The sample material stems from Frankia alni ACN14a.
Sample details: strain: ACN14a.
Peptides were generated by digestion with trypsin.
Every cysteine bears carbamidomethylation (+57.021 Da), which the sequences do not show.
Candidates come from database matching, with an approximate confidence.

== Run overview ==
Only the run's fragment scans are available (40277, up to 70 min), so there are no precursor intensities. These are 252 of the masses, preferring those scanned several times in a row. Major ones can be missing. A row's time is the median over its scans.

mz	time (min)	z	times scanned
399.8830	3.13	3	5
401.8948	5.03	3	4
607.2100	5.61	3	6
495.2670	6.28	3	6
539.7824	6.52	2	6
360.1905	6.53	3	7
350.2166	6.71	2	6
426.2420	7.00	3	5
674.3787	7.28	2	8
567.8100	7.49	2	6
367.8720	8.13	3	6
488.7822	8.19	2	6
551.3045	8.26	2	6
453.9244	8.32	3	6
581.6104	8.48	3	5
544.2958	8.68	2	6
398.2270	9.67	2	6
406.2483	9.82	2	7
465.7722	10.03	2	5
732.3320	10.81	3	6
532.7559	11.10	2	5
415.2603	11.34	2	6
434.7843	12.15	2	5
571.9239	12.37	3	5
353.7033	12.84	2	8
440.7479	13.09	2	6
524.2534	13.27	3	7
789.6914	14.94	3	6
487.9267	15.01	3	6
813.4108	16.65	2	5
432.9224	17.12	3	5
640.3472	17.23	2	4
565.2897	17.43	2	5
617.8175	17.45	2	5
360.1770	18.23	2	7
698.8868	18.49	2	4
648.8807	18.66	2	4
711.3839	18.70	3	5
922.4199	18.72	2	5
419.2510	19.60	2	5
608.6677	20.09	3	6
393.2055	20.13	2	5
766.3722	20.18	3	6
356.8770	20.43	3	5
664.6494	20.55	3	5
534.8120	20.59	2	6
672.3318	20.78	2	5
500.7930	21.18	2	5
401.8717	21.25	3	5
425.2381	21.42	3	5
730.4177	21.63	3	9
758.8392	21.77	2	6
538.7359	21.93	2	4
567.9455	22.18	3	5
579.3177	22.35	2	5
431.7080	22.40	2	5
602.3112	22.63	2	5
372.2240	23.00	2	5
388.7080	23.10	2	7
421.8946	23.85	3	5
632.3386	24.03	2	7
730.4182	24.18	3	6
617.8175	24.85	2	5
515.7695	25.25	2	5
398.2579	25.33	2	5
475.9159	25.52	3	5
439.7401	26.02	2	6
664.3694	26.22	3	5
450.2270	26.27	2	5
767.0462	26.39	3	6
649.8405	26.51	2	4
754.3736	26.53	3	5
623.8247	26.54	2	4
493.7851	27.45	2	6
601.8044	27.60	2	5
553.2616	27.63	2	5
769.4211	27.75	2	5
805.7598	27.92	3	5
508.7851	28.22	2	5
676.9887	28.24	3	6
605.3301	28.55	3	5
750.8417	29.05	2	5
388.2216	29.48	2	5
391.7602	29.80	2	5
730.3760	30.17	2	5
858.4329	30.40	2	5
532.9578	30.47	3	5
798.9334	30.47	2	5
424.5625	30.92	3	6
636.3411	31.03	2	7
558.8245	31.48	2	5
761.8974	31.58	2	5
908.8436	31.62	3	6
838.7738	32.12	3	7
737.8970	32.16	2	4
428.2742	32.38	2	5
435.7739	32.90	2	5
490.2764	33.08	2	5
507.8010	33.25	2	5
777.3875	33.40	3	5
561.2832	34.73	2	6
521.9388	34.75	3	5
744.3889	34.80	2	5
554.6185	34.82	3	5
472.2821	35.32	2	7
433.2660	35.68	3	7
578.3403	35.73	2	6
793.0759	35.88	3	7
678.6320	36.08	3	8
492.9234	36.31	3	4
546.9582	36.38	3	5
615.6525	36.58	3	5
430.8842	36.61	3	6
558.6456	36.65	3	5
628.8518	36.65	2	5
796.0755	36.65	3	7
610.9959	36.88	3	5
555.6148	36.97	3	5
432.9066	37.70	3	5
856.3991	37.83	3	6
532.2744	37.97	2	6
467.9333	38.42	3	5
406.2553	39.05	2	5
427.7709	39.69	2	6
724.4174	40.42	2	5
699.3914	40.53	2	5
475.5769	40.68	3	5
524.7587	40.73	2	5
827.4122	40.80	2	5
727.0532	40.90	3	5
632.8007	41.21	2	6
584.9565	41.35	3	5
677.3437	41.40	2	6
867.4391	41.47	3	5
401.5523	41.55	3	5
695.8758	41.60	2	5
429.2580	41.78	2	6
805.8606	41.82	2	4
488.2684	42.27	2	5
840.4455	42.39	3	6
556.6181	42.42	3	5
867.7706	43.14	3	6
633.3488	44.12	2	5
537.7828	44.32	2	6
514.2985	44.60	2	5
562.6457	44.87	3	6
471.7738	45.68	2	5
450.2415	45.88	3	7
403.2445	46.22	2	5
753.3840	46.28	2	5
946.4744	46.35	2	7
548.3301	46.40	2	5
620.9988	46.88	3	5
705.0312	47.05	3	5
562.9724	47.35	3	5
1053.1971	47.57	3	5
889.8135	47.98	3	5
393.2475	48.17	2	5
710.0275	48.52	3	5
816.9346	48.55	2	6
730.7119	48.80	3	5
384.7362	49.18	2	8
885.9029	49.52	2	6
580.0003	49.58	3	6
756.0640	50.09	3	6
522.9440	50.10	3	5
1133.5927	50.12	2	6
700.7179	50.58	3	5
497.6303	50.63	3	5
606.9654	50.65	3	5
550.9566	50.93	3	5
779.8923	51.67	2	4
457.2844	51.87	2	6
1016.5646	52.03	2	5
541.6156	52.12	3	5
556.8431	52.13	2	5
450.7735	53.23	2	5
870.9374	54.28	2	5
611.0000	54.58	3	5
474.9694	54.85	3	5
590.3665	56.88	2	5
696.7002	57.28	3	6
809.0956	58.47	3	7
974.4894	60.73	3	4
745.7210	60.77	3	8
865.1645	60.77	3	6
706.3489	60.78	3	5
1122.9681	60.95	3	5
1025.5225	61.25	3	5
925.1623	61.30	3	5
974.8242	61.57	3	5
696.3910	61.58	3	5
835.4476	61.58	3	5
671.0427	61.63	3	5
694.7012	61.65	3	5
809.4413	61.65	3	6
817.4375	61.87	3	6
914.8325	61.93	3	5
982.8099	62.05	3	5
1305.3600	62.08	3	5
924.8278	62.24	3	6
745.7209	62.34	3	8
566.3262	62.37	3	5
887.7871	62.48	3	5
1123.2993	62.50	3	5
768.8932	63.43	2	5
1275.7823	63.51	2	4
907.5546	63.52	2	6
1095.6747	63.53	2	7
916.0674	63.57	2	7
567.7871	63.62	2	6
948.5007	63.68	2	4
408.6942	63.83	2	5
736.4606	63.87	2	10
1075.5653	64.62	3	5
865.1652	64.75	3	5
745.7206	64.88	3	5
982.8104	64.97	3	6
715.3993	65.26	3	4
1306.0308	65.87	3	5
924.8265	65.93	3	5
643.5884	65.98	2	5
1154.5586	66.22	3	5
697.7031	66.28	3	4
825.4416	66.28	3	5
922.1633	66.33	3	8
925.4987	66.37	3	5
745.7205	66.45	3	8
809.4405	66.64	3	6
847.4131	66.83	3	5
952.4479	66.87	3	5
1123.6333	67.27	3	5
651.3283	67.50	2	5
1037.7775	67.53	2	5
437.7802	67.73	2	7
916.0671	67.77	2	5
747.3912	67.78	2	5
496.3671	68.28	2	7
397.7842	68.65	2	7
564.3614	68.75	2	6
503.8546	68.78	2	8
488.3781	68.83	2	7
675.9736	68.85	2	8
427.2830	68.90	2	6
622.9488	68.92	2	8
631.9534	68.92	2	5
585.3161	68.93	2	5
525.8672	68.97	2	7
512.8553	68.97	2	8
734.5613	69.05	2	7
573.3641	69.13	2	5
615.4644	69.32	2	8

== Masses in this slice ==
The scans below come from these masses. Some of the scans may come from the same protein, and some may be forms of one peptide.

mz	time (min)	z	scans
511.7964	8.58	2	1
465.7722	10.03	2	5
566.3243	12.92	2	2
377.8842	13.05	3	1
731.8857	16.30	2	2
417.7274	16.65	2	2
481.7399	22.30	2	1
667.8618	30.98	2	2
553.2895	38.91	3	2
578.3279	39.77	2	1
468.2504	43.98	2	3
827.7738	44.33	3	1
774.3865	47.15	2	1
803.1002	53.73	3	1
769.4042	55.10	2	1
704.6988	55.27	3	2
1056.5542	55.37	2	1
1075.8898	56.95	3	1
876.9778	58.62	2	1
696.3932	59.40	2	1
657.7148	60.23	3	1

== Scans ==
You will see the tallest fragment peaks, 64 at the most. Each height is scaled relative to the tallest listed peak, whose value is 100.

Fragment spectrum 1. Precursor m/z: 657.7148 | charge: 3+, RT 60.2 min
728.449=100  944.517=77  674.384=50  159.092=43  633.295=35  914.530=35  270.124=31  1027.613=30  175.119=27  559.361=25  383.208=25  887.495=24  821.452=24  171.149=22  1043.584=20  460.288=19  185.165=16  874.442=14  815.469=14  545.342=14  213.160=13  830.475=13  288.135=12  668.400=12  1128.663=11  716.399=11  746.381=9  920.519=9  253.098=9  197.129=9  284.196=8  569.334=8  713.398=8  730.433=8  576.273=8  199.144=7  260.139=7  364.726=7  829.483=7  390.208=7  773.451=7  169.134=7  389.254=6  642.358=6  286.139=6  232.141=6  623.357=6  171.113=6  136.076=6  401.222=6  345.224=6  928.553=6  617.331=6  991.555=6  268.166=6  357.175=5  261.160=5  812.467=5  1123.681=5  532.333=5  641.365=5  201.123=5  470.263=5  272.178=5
Peak labels:
- y1 +R, 175.119
- y3 +TL, 389.254
- y4 +A, 460.288
- y5 +V, 559.361
- y6 +D, 674.384
- y7 +V, 773.451
- y8 +G, 830.475
- y9 +G, 887.495
- y10 +G, 944.517
- y11 +V, 1043.584
- b2 +VV, 199.144
- b7, 668.400
- b8 +F, 815.469
- b9 +L, 928.553
- b10 +V, 1027.613
- y8-H2O, 812.467
- a2, 171.149
- int(GDL), 286.139
- int(GDLA), 357.175
Candidate: VVGDLALFLVGGGVDVATLR (almost certain)
Source protein: Pyruvate carboxylase (FRAAL0680, Q0RSV0)

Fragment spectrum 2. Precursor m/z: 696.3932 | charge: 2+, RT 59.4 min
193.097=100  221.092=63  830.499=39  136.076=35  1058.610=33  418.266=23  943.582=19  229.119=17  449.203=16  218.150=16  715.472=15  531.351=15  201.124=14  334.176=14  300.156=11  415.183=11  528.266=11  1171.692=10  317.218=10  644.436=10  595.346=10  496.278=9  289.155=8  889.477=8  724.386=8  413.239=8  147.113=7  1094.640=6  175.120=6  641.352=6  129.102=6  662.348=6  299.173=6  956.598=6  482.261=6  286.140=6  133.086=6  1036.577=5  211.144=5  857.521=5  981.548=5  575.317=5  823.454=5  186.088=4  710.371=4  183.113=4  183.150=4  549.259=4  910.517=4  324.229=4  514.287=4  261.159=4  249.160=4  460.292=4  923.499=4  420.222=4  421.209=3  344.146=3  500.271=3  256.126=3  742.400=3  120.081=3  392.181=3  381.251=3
Peak labels:
- y1 +K, 147.113
- y2 +A, 218.150
- y3 +V, 317.218
- y4 +T, 418.266
- y5 +L, 531.351
- y6 +L, 644.436
- y7 +A, 715.472
- y8 +D, 830.499
- y9 +I, 943.582
- y10 +D, 1058.610
- y11 +L, 1171.692
- b2 +GY, 221.092
- b3 +L, 334.176
- b4 +D, 449.203
- y1-H2O, 129.102
- y2-NH3, 201.124
- a2, 193.097
- a4, 421.209
- int(LD), 229.119
- int(IDA), 300.156
- int(DID), 344.146
- int(YLD), 392.181
- int(IDAL), 413.239
- int(DIDA), 415.183
- immonium Y, 136.076
Candidate: GYLDIDALLTVAK (almost certain)
Source protein: Pyruvate carboxylase (FRAAL0680, Q0RSV0)

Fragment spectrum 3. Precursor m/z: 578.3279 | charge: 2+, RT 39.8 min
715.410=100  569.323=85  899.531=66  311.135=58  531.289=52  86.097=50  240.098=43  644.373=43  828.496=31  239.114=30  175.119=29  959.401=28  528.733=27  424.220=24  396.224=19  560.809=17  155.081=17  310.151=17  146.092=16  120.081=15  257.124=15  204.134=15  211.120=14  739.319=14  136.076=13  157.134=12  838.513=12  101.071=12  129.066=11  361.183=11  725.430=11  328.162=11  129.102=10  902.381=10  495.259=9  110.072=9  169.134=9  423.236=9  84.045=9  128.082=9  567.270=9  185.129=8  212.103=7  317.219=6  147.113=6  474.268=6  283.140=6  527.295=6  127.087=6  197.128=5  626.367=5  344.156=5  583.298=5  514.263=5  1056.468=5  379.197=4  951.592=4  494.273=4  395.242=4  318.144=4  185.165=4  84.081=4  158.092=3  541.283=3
Peak labels:
- y1 +R, 175.119
- y3 +GE, 361.183
- y4 +L, 474.268
- y5 +G, 531.289
- y6 +L, 644.373
- y7 +A, 715.410
- y8 +I, 828.496
- y9 +A, 899.531
- b2 +QQ, 257.124
- b3 +A, 328.162
- y1-NH3, 158.092
- y3-NH3, 344.156
- y5-NH3, 514.263
- y6-H2O, 626.367
- b2-H2O, 239.114
- b2-NH3, 240.098
- b3-H2O, 310.151
- b3-NH3, 311.135
- b4-H2O, 423.236
- b4-NH3, 424.220
- b5-H2O, 494.273
- b5-NH3, 495.259
- a1, 101.071
- p-H2O++, 569.323
- int(AI-CO), 157.134
- int(AI), 185.129
- immonium E-H2O, 84.045
- immonium L/I, 86.097
Candidate: QQAIALGLGER (almost certain)
Source protein: Pyruvate carboxylase (FRAAL0680, Q0RSV0)

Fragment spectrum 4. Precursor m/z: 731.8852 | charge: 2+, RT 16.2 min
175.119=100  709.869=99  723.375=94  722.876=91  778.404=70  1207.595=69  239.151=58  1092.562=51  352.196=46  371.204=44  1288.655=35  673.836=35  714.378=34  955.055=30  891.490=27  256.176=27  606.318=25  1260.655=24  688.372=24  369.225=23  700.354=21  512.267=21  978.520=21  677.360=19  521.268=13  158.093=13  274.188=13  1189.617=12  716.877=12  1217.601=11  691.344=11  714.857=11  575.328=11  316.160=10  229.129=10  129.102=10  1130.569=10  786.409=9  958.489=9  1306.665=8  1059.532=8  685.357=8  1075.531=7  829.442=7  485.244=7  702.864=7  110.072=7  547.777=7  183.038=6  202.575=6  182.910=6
Peak labels:
- y1 +R, 175.119
- y6, 606.318
- y7 +A, 677.360
- y8 +T, 778.404
- y9 +I, 891.490
- y10 +S, 978.520
- y11 +N, 1092.562
- y12 +D, 1207.595
- b2 +VR, 256.176
- b3 +D, 371.204
- b4 +N, 485.244
- b6 +SI, 685.357
- b7 +T, 786.409
- b9 +AT, 958.489
- b10 +T, 1059.532
- b11 +A, 1130.569
- b12 +S, 1217.601
- b13 +A, 1288.655
- y1-NH3, 158.093
- y2-NH3, 229.129
- y3-NH3, 316.160
- y11-NH3, 1075.531
- y13-NH3++, 673.836
- b2-NH3, 239.151
- b10-H2O++, 521.268
- a12, 1189.617
- a13, 1260.655
- p-H2O++, 722.876
- p-NH3++, 723.375
Candidate: VRDNSITATTASAR (almost certain)
Source protein: Pyruvate carboxylase (FRAAL0680, Q0RSV0)

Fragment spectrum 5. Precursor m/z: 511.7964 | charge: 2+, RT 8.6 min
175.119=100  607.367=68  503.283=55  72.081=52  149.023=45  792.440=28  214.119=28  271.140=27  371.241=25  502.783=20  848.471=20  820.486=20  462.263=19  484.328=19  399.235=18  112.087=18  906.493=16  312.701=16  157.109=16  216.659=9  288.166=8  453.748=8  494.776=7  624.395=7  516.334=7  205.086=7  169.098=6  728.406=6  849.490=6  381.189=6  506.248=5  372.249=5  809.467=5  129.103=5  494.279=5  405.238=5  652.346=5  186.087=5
Peak labels:
- y1 +R, 175.119
- y3 +PV, 371.241
- y5 +PR, 624.395
- y5++, 312.701
- y7 +GQ, 809.467
- y7++, 405.238
- y8++ +N, 462.263
- b2 +VN, 214.119
- b3 +G, 271.140
- b6 +QPR, 652.346
- b8 +PV, 848.471
- y1-H2O, 157.109
- y5-NH3, 607.367
- y7-NH3, 792.440
- y8-NH3, 906.493
- y8-NH3++, 453.748
- b4-H2O, 381.189
- p-NH3++, 503.283
- int(GQ), 186.087
- immonium V, 72.081
- immonium R-NH3, 112.087
Candidate: VNGQPRPVR (almost certain)
Source protein: Pyruvate carboxylase (FRAAL0680, Q0RSV0)

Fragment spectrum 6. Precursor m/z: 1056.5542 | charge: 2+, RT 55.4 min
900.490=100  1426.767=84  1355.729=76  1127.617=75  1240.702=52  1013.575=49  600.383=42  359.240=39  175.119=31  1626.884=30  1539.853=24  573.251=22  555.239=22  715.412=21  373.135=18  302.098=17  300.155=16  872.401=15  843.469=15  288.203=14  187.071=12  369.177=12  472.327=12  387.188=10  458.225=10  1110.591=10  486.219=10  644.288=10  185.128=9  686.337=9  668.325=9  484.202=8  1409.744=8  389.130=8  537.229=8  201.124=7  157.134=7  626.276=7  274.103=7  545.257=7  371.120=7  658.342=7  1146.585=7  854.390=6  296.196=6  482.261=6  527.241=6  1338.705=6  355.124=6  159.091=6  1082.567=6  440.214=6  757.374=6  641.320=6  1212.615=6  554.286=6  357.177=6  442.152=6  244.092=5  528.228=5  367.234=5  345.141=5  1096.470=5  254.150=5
Peak labels:
- y1 +R, 175.119
- y2 +L, 288.203
- y3 +A, 359.240
- y4 +I, 472.327
- y5 +Q, 600.383
- y6 +D, 715.412
- y7 +Q, 843.469
- y8 +G, 900.490
- y9 +L, 1013.575
- y10 +N, 1127.617
- y11 +L, 1240.702
- y12 +D, 1355.729
- y13 +A, 1426.767
- y14 +L, 1539.853
- y15 +S, 1626.884
- b2 +IA, 185.128
- b3 +D, 300.155
- b4 +G, 357.177
- b5 +E, 486.219
- b6 +S, 573.251
- b7 +L, 686.337
- b8 +A, 757.374
- b9 +D, 872.401
- b12 +LNL, 1212.615
- y10-NH3, 1110.591
- y12-NH3, 1338.705
- y13-NH3, 1409.744
- b6-H2O, 555.239
- b7-H2O, 668.325
- b9-H2O, 854.390
- a2, 157.134
- a5, 458.225
- a6, 545.257
- a7, 658.342
- int(AD), 187.071
- int(SL), 201.124
- int(QD), 244.092
- int(GES), 274.103
- int(DGE), 302.098
- int(ADGE), 373.135
- int(GESL), 387.188
- int(DGES), 389.130
Candidate: IADGESLADLNLGQDQIALR (almost certain)
Source protein: Pyruvate carboxylase (FRAAL0680, Q0RSV0)

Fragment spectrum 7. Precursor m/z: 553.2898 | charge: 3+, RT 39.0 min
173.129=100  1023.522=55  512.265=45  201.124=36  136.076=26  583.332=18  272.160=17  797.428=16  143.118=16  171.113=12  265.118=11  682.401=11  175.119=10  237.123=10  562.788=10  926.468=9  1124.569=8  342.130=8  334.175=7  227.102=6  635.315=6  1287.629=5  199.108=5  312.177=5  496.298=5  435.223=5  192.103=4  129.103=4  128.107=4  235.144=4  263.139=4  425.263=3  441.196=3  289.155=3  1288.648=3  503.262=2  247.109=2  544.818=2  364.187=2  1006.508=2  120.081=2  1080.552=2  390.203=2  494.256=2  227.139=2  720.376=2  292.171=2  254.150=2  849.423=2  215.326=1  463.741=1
Peak labels:
- y1 +R, 175.119
- y2 +H, 312.177
- y3 +L, 425.263
- y4 +A, 496.298
- y5 +S, 583.332
- y5++, 292.171
- y6 +V, 682.401
- y7 +D, 797.428
- y8 +E, 926.468
- y8++, 463.741
- y9 +P, 1023.522
- y9++, 512.265
- y10 +T, 1124.569
- y10++, 562.788
- y11 +Y, 1287.629
- b2 +TV, 201.124
- b3 +A, 272.160
- y9-H2O++, 503.262
- y11-H2O++, 635.315
- b3-H2O, 254.150
- a2, 173.129
- int(VA-CO), 143.118
- int(VA), 171.113
- int(TP), 199.108
- int(PE), 227.102
- int(VY-CO), 235.144
- int(YT-CO), 237.123
- int(YT-H2O), 247.109
- int(VY), 263.139
- int(YT), 265.118
- int(AVY), 334.175
- int(PED), 342.130
- int(VYT), 364.187
- int(AVYT), 435.223
- int(PEDV), 441.196
- immonium Y, 136.076
Candidate: TVAVYTPEDVSALHR (almost certain)
Source protein: Pyruvate carboxylase (FRAAL0680, Q0RSV0)

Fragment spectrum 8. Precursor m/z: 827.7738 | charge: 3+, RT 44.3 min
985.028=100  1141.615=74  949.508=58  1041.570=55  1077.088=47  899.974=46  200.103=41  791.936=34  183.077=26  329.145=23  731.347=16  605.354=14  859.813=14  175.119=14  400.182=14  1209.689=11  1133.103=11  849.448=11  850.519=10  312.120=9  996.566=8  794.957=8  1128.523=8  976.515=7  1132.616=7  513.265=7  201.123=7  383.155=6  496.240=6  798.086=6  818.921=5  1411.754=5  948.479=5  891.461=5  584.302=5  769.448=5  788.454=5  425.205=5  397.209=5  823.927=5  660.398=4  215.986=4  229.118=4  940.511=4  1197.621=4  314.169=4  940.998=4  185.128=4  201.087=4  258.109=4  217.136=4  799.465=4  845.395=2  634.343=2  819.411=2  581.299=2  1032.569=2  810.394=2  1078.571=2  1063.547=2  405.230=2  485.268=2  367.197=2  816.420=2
Peak labels:
- y1 +R, 175.119
- y6, 660.398
- y7 +Q, 788.454
- y9 +AH, 996.566
- y11++ +RD, 634.343
- y14++ +TTL, 791.936
- y15++ +D, 849.448
- y16++ +T, 899.974
- y17++ +V, 949.508
- y18++ +A, 985.028
- y19++ +L, 1041.570
- y20++ +A, 1077.088
- y21++ +E, 1141.615
- b2 +AQ, 200.103
- b3 +E, 329.145
- b4 +A, 400.182
- b5 +L, 513.265
- b6 +A, 584.302
- y16-NH3++, 891.461
- y17-H2O++, 940.511
- y17-NH3++, 940.998
- y18-NH3++, 976.515
- y19-H2O++, 1032.569
- y21-H2O++, 1132.616
- y21-NH3++, 1133.103
- b2-NH3, 183.077
- b3-NH3, 312.120
- b4-NH3, 383.155
- b5-NH3, 496.240
- a5, 485.268
- int(AL), 185.128
- int(EA), 201.087
- int(VT), 201.123
- int(QE), 258.109
- int(EAL), 314.169
Candidate: AQEALAVTDTTLRDAHQSLLATR (almost certain)
Source protein: Pyruvate carboxylase (FRAAL0680, Q0RSV0)

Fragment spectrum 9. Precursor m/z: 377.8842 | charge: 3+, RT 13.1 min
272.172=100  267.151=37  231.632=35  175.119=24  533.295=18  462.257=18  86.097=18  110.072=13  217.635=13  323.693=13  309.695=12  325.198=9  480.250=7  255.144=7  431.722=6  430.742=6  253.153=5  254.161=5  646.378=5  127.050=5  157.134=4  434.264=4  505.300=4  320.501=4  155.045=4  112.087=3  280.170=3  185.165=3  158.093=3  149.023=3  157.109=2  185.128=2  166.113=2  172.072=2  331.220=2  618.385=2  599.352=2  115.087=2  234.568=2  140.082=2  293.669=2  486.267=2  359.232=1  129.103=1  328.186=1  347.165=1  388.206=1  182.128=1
Peak labels:
- y1 +R, 175.119
- y2 +P, 272.172
- y4 +VD, 486.267
- y5 +L, 599.352
- b2 +RP, 254.161
- b3 +A, 325.198
- b4 +H, 462.257
- b4++, 231.632
- b5 +A, 533.295
- b5++, 267.151
- b6 +L, 646.378
- b6++, 323.693
- b8++ +VD, 430.742
- y1-H2O, 157.109
- y1-NH3, 158.093
- y2-NH3, 255.144
- a4, 434.264
- a5, 505.300
- a6, 618.385
- int(AL-CO), 157.134
- int(AL), 185.128
- int(LVD), 328.186
- immonium L/I, 86.097
- immonium H, 110.072
- immonium R-NH3, 112.087
Candidate: RPAHALVDPR (almost certain)
Source protein: Pyruvate carboxylase (FRAAL0680, Q0RSV0)

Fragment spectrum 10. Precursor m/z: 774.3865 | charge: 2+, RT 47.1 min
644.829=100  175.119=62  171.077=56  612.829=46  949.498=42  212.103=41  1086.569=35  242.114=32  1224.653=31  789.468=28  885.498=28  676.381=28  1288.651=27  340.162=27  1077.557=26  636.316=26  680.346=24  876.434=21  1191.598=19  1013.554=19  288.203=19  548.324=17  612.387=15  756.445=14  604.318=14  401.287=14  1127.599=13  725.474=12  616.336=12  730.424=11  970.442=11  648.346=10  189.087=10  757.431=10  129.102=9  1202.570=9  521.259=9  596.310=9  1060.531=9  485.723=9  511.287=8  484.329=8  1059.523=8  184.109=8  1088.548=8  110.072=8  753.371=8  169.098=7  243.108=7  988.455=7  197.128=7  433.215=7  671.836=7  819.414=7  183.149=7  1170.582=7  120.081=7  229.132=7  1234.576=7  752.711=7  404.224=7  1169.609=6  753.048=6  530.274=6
Peak labels:
- y1 +R, 175.119
- y2 +L, 288.203
- y3 +L, 401.287
- y4 +M(+15.99), 548.324
- y5 +Q, 676.381
- y6 +L, 789.468
- y7 +C, 949.498
- y8 +Q, 1077.557
- y9 +N, 1191.598
- y10 +P, 1288.651
- y10++, 644.829
- y11++ +A, 680.346
- b2 +ST, 189.087
- y5-CH4SO, 612.387
- y7-CH4SO, 885.498
- y8-CH4SO, 1013.554
- y8-NH3, 1060.531
- y9-CH4SO, 1127.599
- y10-CH4SO, 1224.653
- y10-CH4SO++, 612.829
- y10-NH3++, 636.316
- y11-CH4SO++, 648.346
- y11-NH3++, 671.836
- b2-H2O, 171.077
- b3-H2O, 242.114
- int(AP), 169.098
- int(PN-CO), 184.109
- int(PN), 212.103
- int(NQ), 243.108
- int(PNQ), 340.162
Candidate: STAPNQCLQM(+15.99)LLR (almost certain)
Source protein: Pyruvate carboxylase (FRAAL0680, Q0RSV0)

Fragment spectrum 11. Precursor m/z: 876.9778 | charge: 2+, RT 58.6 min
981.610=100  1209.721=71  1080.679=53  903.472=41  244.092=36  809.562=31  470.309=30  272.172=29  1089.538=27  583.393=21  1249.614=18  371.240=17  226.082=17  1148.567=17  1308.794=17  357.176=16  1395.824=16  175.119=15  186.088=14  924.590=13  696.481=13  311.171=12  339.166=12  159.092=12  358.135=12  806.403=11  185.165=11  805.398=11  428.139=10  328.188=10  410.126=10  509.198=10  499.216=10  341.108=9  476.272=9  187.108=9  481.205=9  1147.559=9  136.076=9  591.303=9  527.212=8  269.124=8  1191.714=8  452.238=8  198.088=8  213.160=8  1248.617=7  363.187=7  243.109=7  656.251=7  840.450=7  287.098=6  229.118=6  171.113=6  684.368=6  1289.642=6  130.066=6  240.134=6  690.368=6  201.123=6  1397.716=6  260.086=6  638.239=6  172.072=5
Peak labels:
- y2 +RP, 272.172
- y3 +V, 371.240
- y4 +V, 470.309
- y5 +L, 583.393
- y6 +L, 696.481
- y7 +L, 809.562
- y8 +D, 924.590
- y9 +G, 981.610
- y10 +V, 1080.679
- y11 +E, 1209.721
- y12 +V, 1308.794
- y13 +S, 1395.824
- b2 +AN, 186.088
- b3 +G, 243.109
- b4 +D, 358.135
- y11-H2O, 1191.714
- b3-NH3, 226.082
- b4-NH3, 341.108
- b5-NH3, 428.139
- b6-NH3, 527.212
- b7-NH3, 656.251
- int(NG), 172.072
- int(LV-CO), 185.165
- int(SV), 187.108
- int(VE-CO), 201.123
- int(LV), 213.160
- int(VE), 229.118
- int(GDS), 260.086
- int(NGD), 287.098
- int(VEV), 328.188
Candidate: ANGDSVEVGDLLLVVRP (almost certain)
Source protein: Pyruvate carboxylase (FRAAL0680, Q0RSV0)
Another precursor seems to contribute: ENLFTGWVDVDLSEK [z=2] - b2 244.092, b3 357.176, y3 363.187, y4 476.272, y5 591.303, y6 690.368, y7 805.398, y10 1147.559, y11 1248.617

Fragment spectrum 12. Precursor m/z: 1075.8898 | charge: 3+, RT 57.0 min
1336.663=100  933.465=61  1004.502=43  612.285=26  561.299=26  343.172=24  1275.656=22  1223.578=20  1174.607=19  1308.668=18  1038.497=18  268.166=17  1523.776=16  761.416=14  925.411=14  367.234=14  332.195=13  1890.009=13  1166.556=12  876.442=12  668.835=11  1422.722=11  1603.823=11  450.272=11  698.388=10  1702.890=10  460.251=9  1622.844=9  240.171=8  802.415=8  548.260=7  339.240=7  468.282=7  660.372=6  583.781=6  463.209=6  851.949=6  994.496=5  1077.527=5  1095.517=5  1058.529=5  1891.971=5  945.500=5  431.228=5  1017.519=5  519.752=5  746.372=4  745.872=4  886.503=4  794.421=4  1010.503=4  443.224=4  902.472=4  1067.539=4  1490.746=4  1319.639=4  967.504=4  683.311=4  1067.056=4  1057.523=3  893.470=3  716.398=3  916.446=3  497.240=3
Peak labels:
- y3 +GQK, 332.195
- y4 +Q, 460.251
- y5 +T, 561.299
- y6 +V, 660.372
- y7 +T, 761.416
- y8 +D, 876.442
- y9 +G, 933.465
- y10 +A, 1004.502
- y12 +VA, 1174.607
- y13 +T, 1275.656
- y14 +F, 1422.722
- y15 +T, 1523.776
- y16 +V, 1622.844
- y19 +PGI, 1890.009
- y19++, 945.500
- b3 +RAD, 343.172
- b7, 683.311
- b9 +NQ, 925.411
- b9++, 463.209
- b10 +I, 1038.497
- b10++, 519.752
- b11 +G, 1095.517
- b11++, 548.260
- b12 +A, 1166.556
- b12++, 583.781
- b13 +G, 1223.578
- b14 +L, 1336.663
- b14++, 668.835
- b16 +PG, 1490.746
- b16++, 745.872
- b17 +I, 1603.823
- b17++, 802.415
- b18 +V, 1702.890
- b18++, 851.949
- b19++ +T, 902.472
- y4-NH3, 443.224
- y9-NH3, 916.446
- y11-H2O, 1057.523
- b14-NH3, 1319.639
- b19-H2O++, 893.470
- b21-H2O++, 1017.519
- b22-H2O++, 1067.056
- a10, 1010.503
- a14, 1308.668
- int(GLP), 268.166
- int(PGIV), 367.234
- int(PGIVT), 468.282
- b16++ isotope, 746.372
Candidate: RADPGDANQIGAGLPGIVTFTVAAGDTVTQGQK (almost certain)
Source protein: Pyruvate carboxylase (FRAAL0680, Q0RSV0)

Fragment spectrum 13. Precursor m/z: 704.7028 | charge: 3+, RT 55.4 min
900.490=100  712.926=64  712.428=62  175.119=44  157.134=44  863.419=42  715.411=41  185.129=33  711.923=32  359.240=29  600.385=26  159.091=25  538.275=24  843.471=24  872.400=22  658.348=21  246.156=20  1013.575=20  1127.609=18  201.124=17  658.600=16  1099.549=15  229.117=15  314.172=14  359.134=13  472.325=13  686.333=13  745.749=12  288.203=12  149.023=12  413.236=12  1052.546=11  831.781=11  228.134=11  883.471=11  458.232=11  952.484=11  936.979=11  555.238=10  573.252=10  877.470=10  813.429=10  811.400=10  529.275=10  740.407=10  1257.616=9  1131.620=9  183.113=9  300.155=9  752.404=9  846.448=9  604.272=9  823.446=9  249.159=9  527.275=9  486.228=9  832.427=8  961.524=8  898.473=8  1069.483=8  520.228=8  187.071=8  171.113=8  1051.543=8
The same neutral mass as scan 6, at another charge and at about the same time. Shared peaks include that scan's y3, y4, y5, y6, y7, y8, y9 and y10.
Peak labels:
- y1 +R, 175.119
- y2 +L, 288.203
- y3 +A, 359.240
- y4 +I, 472.325
- y5 +Q, 600.385
- y6 +D, 715.411
- y7 +Q, 843.471
- y8 +G, 900.490
- y9 +L, 1013.575
- y10 +N, 1127.609
- b2 +IA, 185.129
- b3 +D, 300.155
- b6 +GES, 573.252
- b7 +L, 686.333
- b9 +AD, 872.400
- y7-H2O++, 413.236
- y8-NH3, 883.471
- b6-H2O, 555.238
- a2, 157.134
- int(LG), 171.113
- int(SL-H2O), 183.113
- int(AD), 187.071
- int(SL), 201.124
- int(LN), 228.134
- int(DL), 229.117
Candidate: IADGESLADLNLGQDQIALR (almost certain)
Source protein: Pyruvate carboxylase (FRAAL0680, Q0RSV0)

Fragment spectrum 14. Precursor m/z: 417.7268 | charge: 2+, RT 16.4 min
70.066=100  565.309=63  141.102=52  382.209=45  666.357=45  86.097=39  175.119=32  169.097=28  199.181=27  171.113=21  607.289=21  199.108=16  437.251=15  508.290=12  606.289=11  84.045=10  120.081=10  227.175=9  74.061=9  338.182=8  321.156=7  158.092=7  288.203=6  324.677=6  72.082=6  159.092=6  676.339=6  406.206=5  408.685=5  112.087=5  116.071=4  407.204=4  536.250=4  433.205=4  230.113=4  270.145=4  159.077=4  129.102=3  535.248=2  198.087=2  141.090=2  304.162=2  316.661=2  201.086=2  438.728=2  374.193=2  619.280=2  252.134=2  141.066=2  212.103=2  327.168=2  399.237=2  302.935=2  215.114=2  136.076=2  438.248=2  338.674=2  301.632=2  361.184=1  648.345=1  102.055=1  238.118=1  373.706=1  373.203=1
Peak labels:
- y1 +R, 175.119
- y2 +Y, 338.182
- y3 +V, 437.251
- y4 +A, 508.290
- y5 +G, 565.309
- y6 +T, 666.357
- y7++ +P, 382.209
- b2 +AP, 169.097
- b3 +T, 270.145
- b4 +G, 327.168
- y1-NH3, 158.092
- y2-NH3, 321.156
- y6-H2O, 648.345
- y6-H2O++, 324.677
- y7-H2O++, 373.203
- b3-H2O, 252.134
- a2, 141.102
- int(TG-H2O), 141.066
- int(TG), 159.077
- int(AV), 171.113
- int(PT), 199.108
- int(TGA-H2O), 212.103
- int(TGA), 230.113
- immonium P, 70.066
- immonium V, 72.082
- immonium T, 74.061
- immonium R-NH3, 112.087
- immonium Y, 136.076
Candidate: APTGAVYR (almost certain)
Source protein: Pyruvate carboxylase (FRAAL0680, Q0RSV0)

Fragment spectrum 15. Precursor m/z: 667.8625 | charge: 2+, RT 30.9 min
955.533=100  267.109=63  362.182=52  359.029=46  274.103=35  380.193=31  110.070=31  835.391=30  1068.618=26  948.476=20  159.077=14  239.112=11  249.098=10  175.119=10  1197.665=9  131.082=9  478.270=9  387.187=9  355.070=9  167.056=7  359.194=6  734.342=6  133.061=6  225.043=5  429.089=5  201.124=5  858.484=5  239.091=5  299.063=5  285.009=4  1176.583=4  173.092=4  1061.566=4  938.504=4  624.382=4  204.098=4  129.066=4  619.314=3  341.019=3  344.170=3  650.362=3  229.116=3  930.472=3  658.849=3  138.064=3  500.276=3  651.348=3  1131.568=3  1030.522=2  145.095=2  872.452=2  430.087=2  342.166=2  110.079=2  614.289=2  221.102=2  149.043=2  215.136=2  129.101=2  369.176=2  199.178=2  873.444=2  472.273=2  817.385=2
Peak labels:
- y1 +R, 175.119
- y8, 858.484
- y9 +P, 955.533
- y9++, 478.270
- y10 +I, 1068.618
- y11 +E, 1197.665
- b2 +HE, 267.109
- b3 +I, 380.193
- y9-NH3, 938.504
- b2-H2O, 249.098
- b3-H2O, 362.182
- a2, 239.112
- immonium H, 110.070
Candidate: HEIPGGQLTNLR (highly likely)
Source protein: Pyruvate carboxylase (FRAAL0680, Q0RSV0)
Another precursor seems to contribute: SADLLTDRGTTAGG [z=2] - y2 133.061, b2 159.077, y3 204.098, b3 274.103, b4 387.187, b5 500.276, y7 619.314, y8 734.342, y9 835.391, b8 872.452, y10 948.476, b10 1030.522, y11 1061.566, b11 1131.568, y12 1176.583

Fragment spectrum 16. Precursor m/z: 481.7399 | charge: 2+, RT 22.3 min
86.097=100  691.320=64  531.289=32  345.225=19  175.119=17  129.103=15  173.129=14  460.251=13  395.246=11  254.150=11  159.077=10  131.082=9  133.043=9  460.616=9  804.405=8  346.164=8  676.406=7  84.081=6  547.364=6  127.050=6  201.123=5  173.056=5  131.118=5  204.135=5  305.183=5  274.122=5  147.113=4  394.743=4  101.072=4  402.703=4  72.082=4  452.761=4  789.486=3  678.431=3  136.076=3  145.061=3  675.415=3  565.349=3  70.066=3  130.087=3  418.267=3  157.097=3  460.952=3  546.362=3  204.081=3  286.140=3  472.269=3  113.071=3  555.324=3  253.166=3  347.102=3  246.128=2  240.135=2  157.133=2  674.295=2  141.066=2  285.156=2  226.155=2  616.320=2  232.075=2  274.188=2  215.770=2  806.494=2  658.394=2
Peak labels:
- y1 +R, 175.119
- y2 +V, 274.188
- y3 +A, 345.225
- y4 +D, 460.251
- y5 +A, 531.289
- y6 +C, 691.320
- y6++, 346.164
- y7 +I, 804.405
- y7++, 402.703
- b2 +AS, 159.077
- y6-NH3, 674.295
- b2-H2O, 141.066
- b3-H2O, 254.150
- a2, 131.082
- int(SI-CO), 173.129
- int(SI), 201.123
- int(CA-CO), 204.081
- int(CA), 232.075
- int(IC-CO), 246.128
- int(IC), 274.122
- int(CAD), 347.102
- immonium V, 72.082
- immonium L/I, 86.097
- immonium C(cam), 133.043
Candidate: ASICADAVR (almost certain)
Source protein: Pyruvate carboxylase (FRAAL0680, Q0RSV0)
Another precursor seems to contribute: GDLEKLTGK [z=2] - y1 147.113, b2 173.056, y2 204.135, b3 286.140, y3 305.183, y4 418.267, y5 546.362

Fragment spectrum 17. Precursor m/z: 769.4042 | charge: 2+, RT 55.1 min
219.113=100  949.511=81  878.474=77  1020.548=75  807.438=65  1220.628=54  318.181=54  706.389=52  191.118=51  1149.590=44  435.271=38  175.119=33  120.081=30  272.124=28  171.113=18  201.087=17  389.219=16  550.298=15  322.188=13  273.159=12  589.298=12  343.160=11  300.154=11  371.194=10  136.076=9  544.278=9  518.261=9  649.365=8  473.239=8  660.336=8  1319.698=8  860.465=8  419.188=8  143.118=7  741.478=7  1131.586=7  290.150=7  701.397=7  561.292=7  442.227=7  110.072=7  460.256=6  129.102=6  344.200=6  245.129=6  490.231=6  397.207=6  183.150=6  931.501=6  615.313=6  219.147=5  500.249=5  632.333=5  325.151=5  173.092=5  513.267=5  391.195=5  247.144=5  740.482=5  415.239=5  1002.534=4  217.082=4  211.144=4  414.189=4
Peak labels:
- y1 +R, 175.119
- y2 +F, 322.188
- y3 +I, 435.271
- y4 +D, 550.298
- y5 +V, 649.365
- y6 +G, 706.389
- y7 +T, 807.438
- y8 +A, 878.474
- y9 +A, 949.511
- y10 +A, 1020.548
- y11 +E, 1149.590
- y12 +A, 1220.628
- y13 +V, 1319.698
- b2 +AF, 219.113
- b3 +V, 318.181
- b4 +A, 389.219
- b5 +E, 518.261
- b6 +A, 589.298
- b7 +A, 660.336
- y8-H2O, 860.465
- y9-H2O, 931.501
- y10-H2O, 1002.534
- y11-H2O, 1131.586
- b5-H2O, 500.249
- a2, 191.118
- int(VA-CO), 143.118
- int(VA), 171.113
- int(AT), 173.092
- int(AE), 201.087
- int(FV), 247.144
- int(AEA), 272.124
- int(VAE), 300.154
- int(AEAA), 343.160
- int(VAEA), 371.194
- immonium F, 120.081
Candidate: AFVAEAAATGVDIFR (almost certain)
Source protein: Pyruvate carboxylase (FRAAL0680, Q0RSV0)

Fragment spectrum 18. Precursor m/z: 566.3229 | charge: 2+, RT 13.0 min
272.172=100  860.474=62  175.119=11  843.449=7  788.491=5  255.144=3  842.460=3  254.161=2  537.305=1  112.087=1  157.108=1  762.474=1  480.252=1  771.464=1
The same neutral mass as scan 9, in a different charge state and at about the same time. The peaks in common include scan 9's b2, y1 and y2.
Peak labels:
- y1 +R, 175.119
- y2 +P, 272.172
- b2 +RP, 254.161
- b8, 860.474
- y1-H2O, 157.108
- y2-NH3, 255.144
- b8-H2O, 842.460
- b8-NH3, 843.449
- immonium R-NH3, 112.087
Candidate: RPAHALVDPR (highly likely)
Source protein: Pyruvate carboxylase (FRAAL0680, Q0RSV0)

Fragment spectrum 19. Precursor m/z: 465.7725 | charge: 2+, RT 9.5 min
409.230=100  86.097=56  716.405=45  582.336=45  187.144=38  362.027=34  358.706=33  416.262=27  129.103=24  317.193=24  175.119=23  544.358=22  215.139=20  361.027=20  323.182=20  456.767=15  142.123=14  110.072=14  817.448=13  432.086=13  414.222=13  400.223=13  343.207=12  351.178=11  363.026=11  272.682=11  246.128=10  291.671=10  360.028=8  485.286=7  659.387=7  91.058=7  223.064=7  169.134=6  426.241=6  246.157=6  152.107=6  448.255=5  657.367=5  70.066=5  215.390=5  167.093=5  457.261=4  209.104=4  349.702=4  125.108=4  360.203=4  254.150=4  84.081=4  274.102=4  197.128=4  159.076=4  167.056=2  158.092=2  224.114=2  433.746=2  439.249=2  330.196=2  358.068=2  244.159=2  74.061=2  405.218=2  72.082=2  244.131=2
Peak labels:
- y1 +R, 175.119
- y2 +A, 246.157
- y3 +A, 317.193
- y4 +V, 416.262
- y5 +K, 544.358
- y5++, 272.682
- y6 +D, 659.387
- y6++, 330.196
- y7 +G, 716.405
- y7++, 358.706
- y8 +T, 817.448
- y8++, 409.230
- b2 +LT, 215.139
- y1-NH3, 158.092
- y7-H2O++, 349.702
- y8-H2O++, 400.223
- b2-H2O, 197.128
- b3-H2O, 254.150
- a2, 187.144
- p-H2O++, 456.767
- p-NH3++, 457.261
- int(TG), 159.076
- int(DK), 244.131
- int(TGD), 274.102
- immonium V, 72.082
- immonium T, 74.061
- immonium K-NH3, 84.081
- immonium L/I, 86.097
Candidate: LTGDKVAAR (almost certain)
Source protein: Pyruvate carboxylase (FRAAL0680, Q0RSV0)

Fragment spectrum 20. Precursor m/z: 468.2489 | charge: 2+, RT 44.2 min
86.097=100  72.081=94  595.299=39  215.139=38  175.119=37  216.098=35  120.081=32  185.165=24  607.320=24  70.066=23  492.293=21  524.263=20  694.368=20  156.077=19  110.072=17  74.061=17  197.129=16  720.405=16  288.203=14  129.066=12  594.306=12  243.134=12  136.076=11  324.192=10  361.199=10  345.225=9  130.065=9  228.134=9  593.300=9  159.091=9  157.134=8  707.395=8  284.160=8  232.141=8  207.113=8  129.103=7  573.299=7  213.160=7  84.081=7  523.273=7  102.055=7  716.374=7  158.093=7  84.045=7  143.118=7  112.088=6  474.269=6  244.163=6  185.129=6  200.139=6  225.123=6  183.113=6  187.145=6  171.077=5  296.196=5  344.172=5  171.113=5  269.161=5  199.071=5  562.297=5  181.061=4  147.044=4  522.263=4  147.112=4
Peak labels:
- y1 +R, 175.119
- y2 +G, 232.141
- y3 +L, 345.225
- y4 +F, 492.293
- y5 +D, 607.320
- y6 +I, 720.405
- b2 +TN, 216.098
- y1-NH3, 158.093
- b2-NH3, 199.071
- a1, 74.061
- immonium L/I, 86.097
- immonium R-NH3, 112.088
- immonium F, 120.081
Candidate: TNIDFLGR (almost certain)
Source protein: Pyruvate carboxylase (FRAAL0680, Q0RSV0)

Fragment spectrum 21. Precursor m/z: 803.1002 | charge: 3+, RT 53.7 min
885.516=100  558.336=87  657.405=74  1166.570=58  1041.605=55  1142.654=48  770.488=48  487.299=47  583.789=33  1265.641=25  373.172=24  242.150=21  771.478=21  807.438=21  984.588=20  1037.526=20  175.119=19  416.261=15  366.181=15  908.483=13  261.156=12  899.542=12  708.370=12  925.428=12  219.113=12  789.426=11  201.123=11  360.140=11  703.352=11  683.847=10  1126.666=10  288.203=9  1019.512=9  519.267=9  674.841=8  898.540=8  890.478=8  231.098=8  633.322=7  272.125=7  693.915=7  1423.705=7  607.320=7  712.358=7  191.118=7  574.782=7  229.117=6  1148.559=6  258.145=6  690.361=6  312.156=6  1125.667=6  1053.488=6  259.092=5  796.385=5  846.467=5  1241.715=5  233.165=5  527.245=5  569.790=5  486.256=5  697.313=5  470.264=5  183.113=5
Peak labels:
- y1 +R, 175.119
- y2 +L, 288.203
- y3 +Q, 416.261
- y4 +A, 487.299
- y5 +A, 558.336
- y6 +V, 657.405
- y7 +L, 770.488
- y8 +D, 885.516
- y9 +V, 984.588
- y10 +G, 1041.605
- y11 +T, 1142.654
- y12 +V, 1241.715
- b2 +IQ, 242.150
- b4 +VE, 470.264
- b5 +H, 607.320
- b6 +T, 708.370
- b7 +V, 807.438
- b8 +T, 908.483
- b9 +E, 1037.526
- b9++, 519.267
- b10 +E, 1166.570
- b10++, 583.789
- b11 +V, 1265.641
- b11++, 633.322
- b12++ +T, 683.847
- b13 +G, 1423.705
- b13++, 712.358
- b6-H2O, 690.361
- b7-H2O, 789.426
- b8-H2O, 890.478
- b9-H2O, 1019.512
- b10-H2O, 1148.559
- b10-H2O++, 574.782
- b12-H2O++, 674.841
- b13-H2O++, 703.352
- int(TV-H2O), 183.113
- int(TV), 201.123
- int(VE), 229.117
- int(TE), 231.098
- int(VTG), 258.145
- int(EE), 259.092
- int(GVD), 272.125
- int(TEE), 360.140
- int(TGVD), 373.172
Candidate: IQVEHTVTEEVTGVDLVAAQLR (almost certain)
Source protein: Pyruvate carboxylase (FRAAL0680, Q0RSV0)

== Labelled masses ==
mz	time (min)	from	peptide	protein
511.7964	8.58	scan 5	VNGQPRPVR	Pyruvate carboxylase (Q0RSV0)
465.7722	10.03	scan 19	LTGDKVAAR	Pyruvate carboxylase (Q0RSV0)
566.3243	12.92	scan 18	RPAHALVDPR	Pyruvate carboxylase (Q0RSV0)
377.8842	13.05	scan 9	RPAHALVDPR	Pyruvate carboxylase (Q0RSV0)
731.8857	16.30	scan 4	VRDNSITATTASAR	Pyruvate carboxylase (Q0RSV0)
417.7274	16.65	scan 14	APTGAVYR	Pyruvate carboxylase (Q0RSV0)
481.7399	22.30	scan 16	ASICADAVR	Pyruvate carboxylase (Q0RSV0)
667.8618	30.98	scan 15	HEIPGGQLTNLR	Pyruvate carboxylase (Q0RSV0)
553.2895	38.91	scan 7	TVAVYTPEDVSALHR	Pyruvate carboxylase (Q0RSV0)
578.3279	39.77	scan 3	QQAIALGLGER	Pyruvate carboxylase (Q0RSV0)
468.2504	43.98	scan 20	TNIDFLGR	Pyruvate carboxylase (Q0RSV0)
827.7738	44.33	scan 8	AQEALAVTDTTLRDAHQSLLATR	Pyruvate carboxylase (Q0RSV0)
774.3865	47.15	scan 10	STAPNQCLQM(+15.99)LLR	Pyruvate carboxylase (Q0RSV0)
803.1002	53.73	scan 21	IQVEHTVTEEVTGVDLVAAQLR	Pyruvate carboxylase (Q0RSV0)
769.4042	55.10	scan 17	AFVAEAAATGVDIFR	Pyruvate carboxylase (Q0RSV0)
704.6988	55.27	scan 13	IADGESLADLNLGQDQIALR	Pyruvate carboxylase (Q0RSV0)
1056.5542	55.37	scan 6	IADGESLADLNLGQDQIALR	Pyruvate carboxylase (Q0RSV0)
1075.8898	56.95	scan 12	RADPGDANQIGAGLPGIVTFTVAAGDTVTQGQK	Pyruvate carboxylase (Q0RSV0)
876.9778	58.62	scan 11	ANGDSVEVGDLLLVVRP	Pyruvate carboxylase (Q0RSV0)
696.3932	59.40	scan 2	GYLDIDALLTVAK	Pyruvate carboxylase (Q0RSV0)
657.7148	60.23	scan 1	VVGDLALFLVGGGVDVATLR	Pyruvate carboxylase (Q0RSV0)

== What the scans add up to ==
- Scans 1, 2, 3, 4, 5, 6, 7, 8, 9, 10, 11, 12, 13, 14, 15, 16, 17, 18, 19, 20 and 21: 19 peptides of Pyruvate carboxylase (FRAAL0680, Q0RSV0). These scans cover residues 37-51, 69-81, 122-130, 262-270, 302-343, 429-436, 486-495, 564-586, 637-649, 666-680, 859-889, 916-935, 1074-1129 and 1156-1172 of its 1172 residues.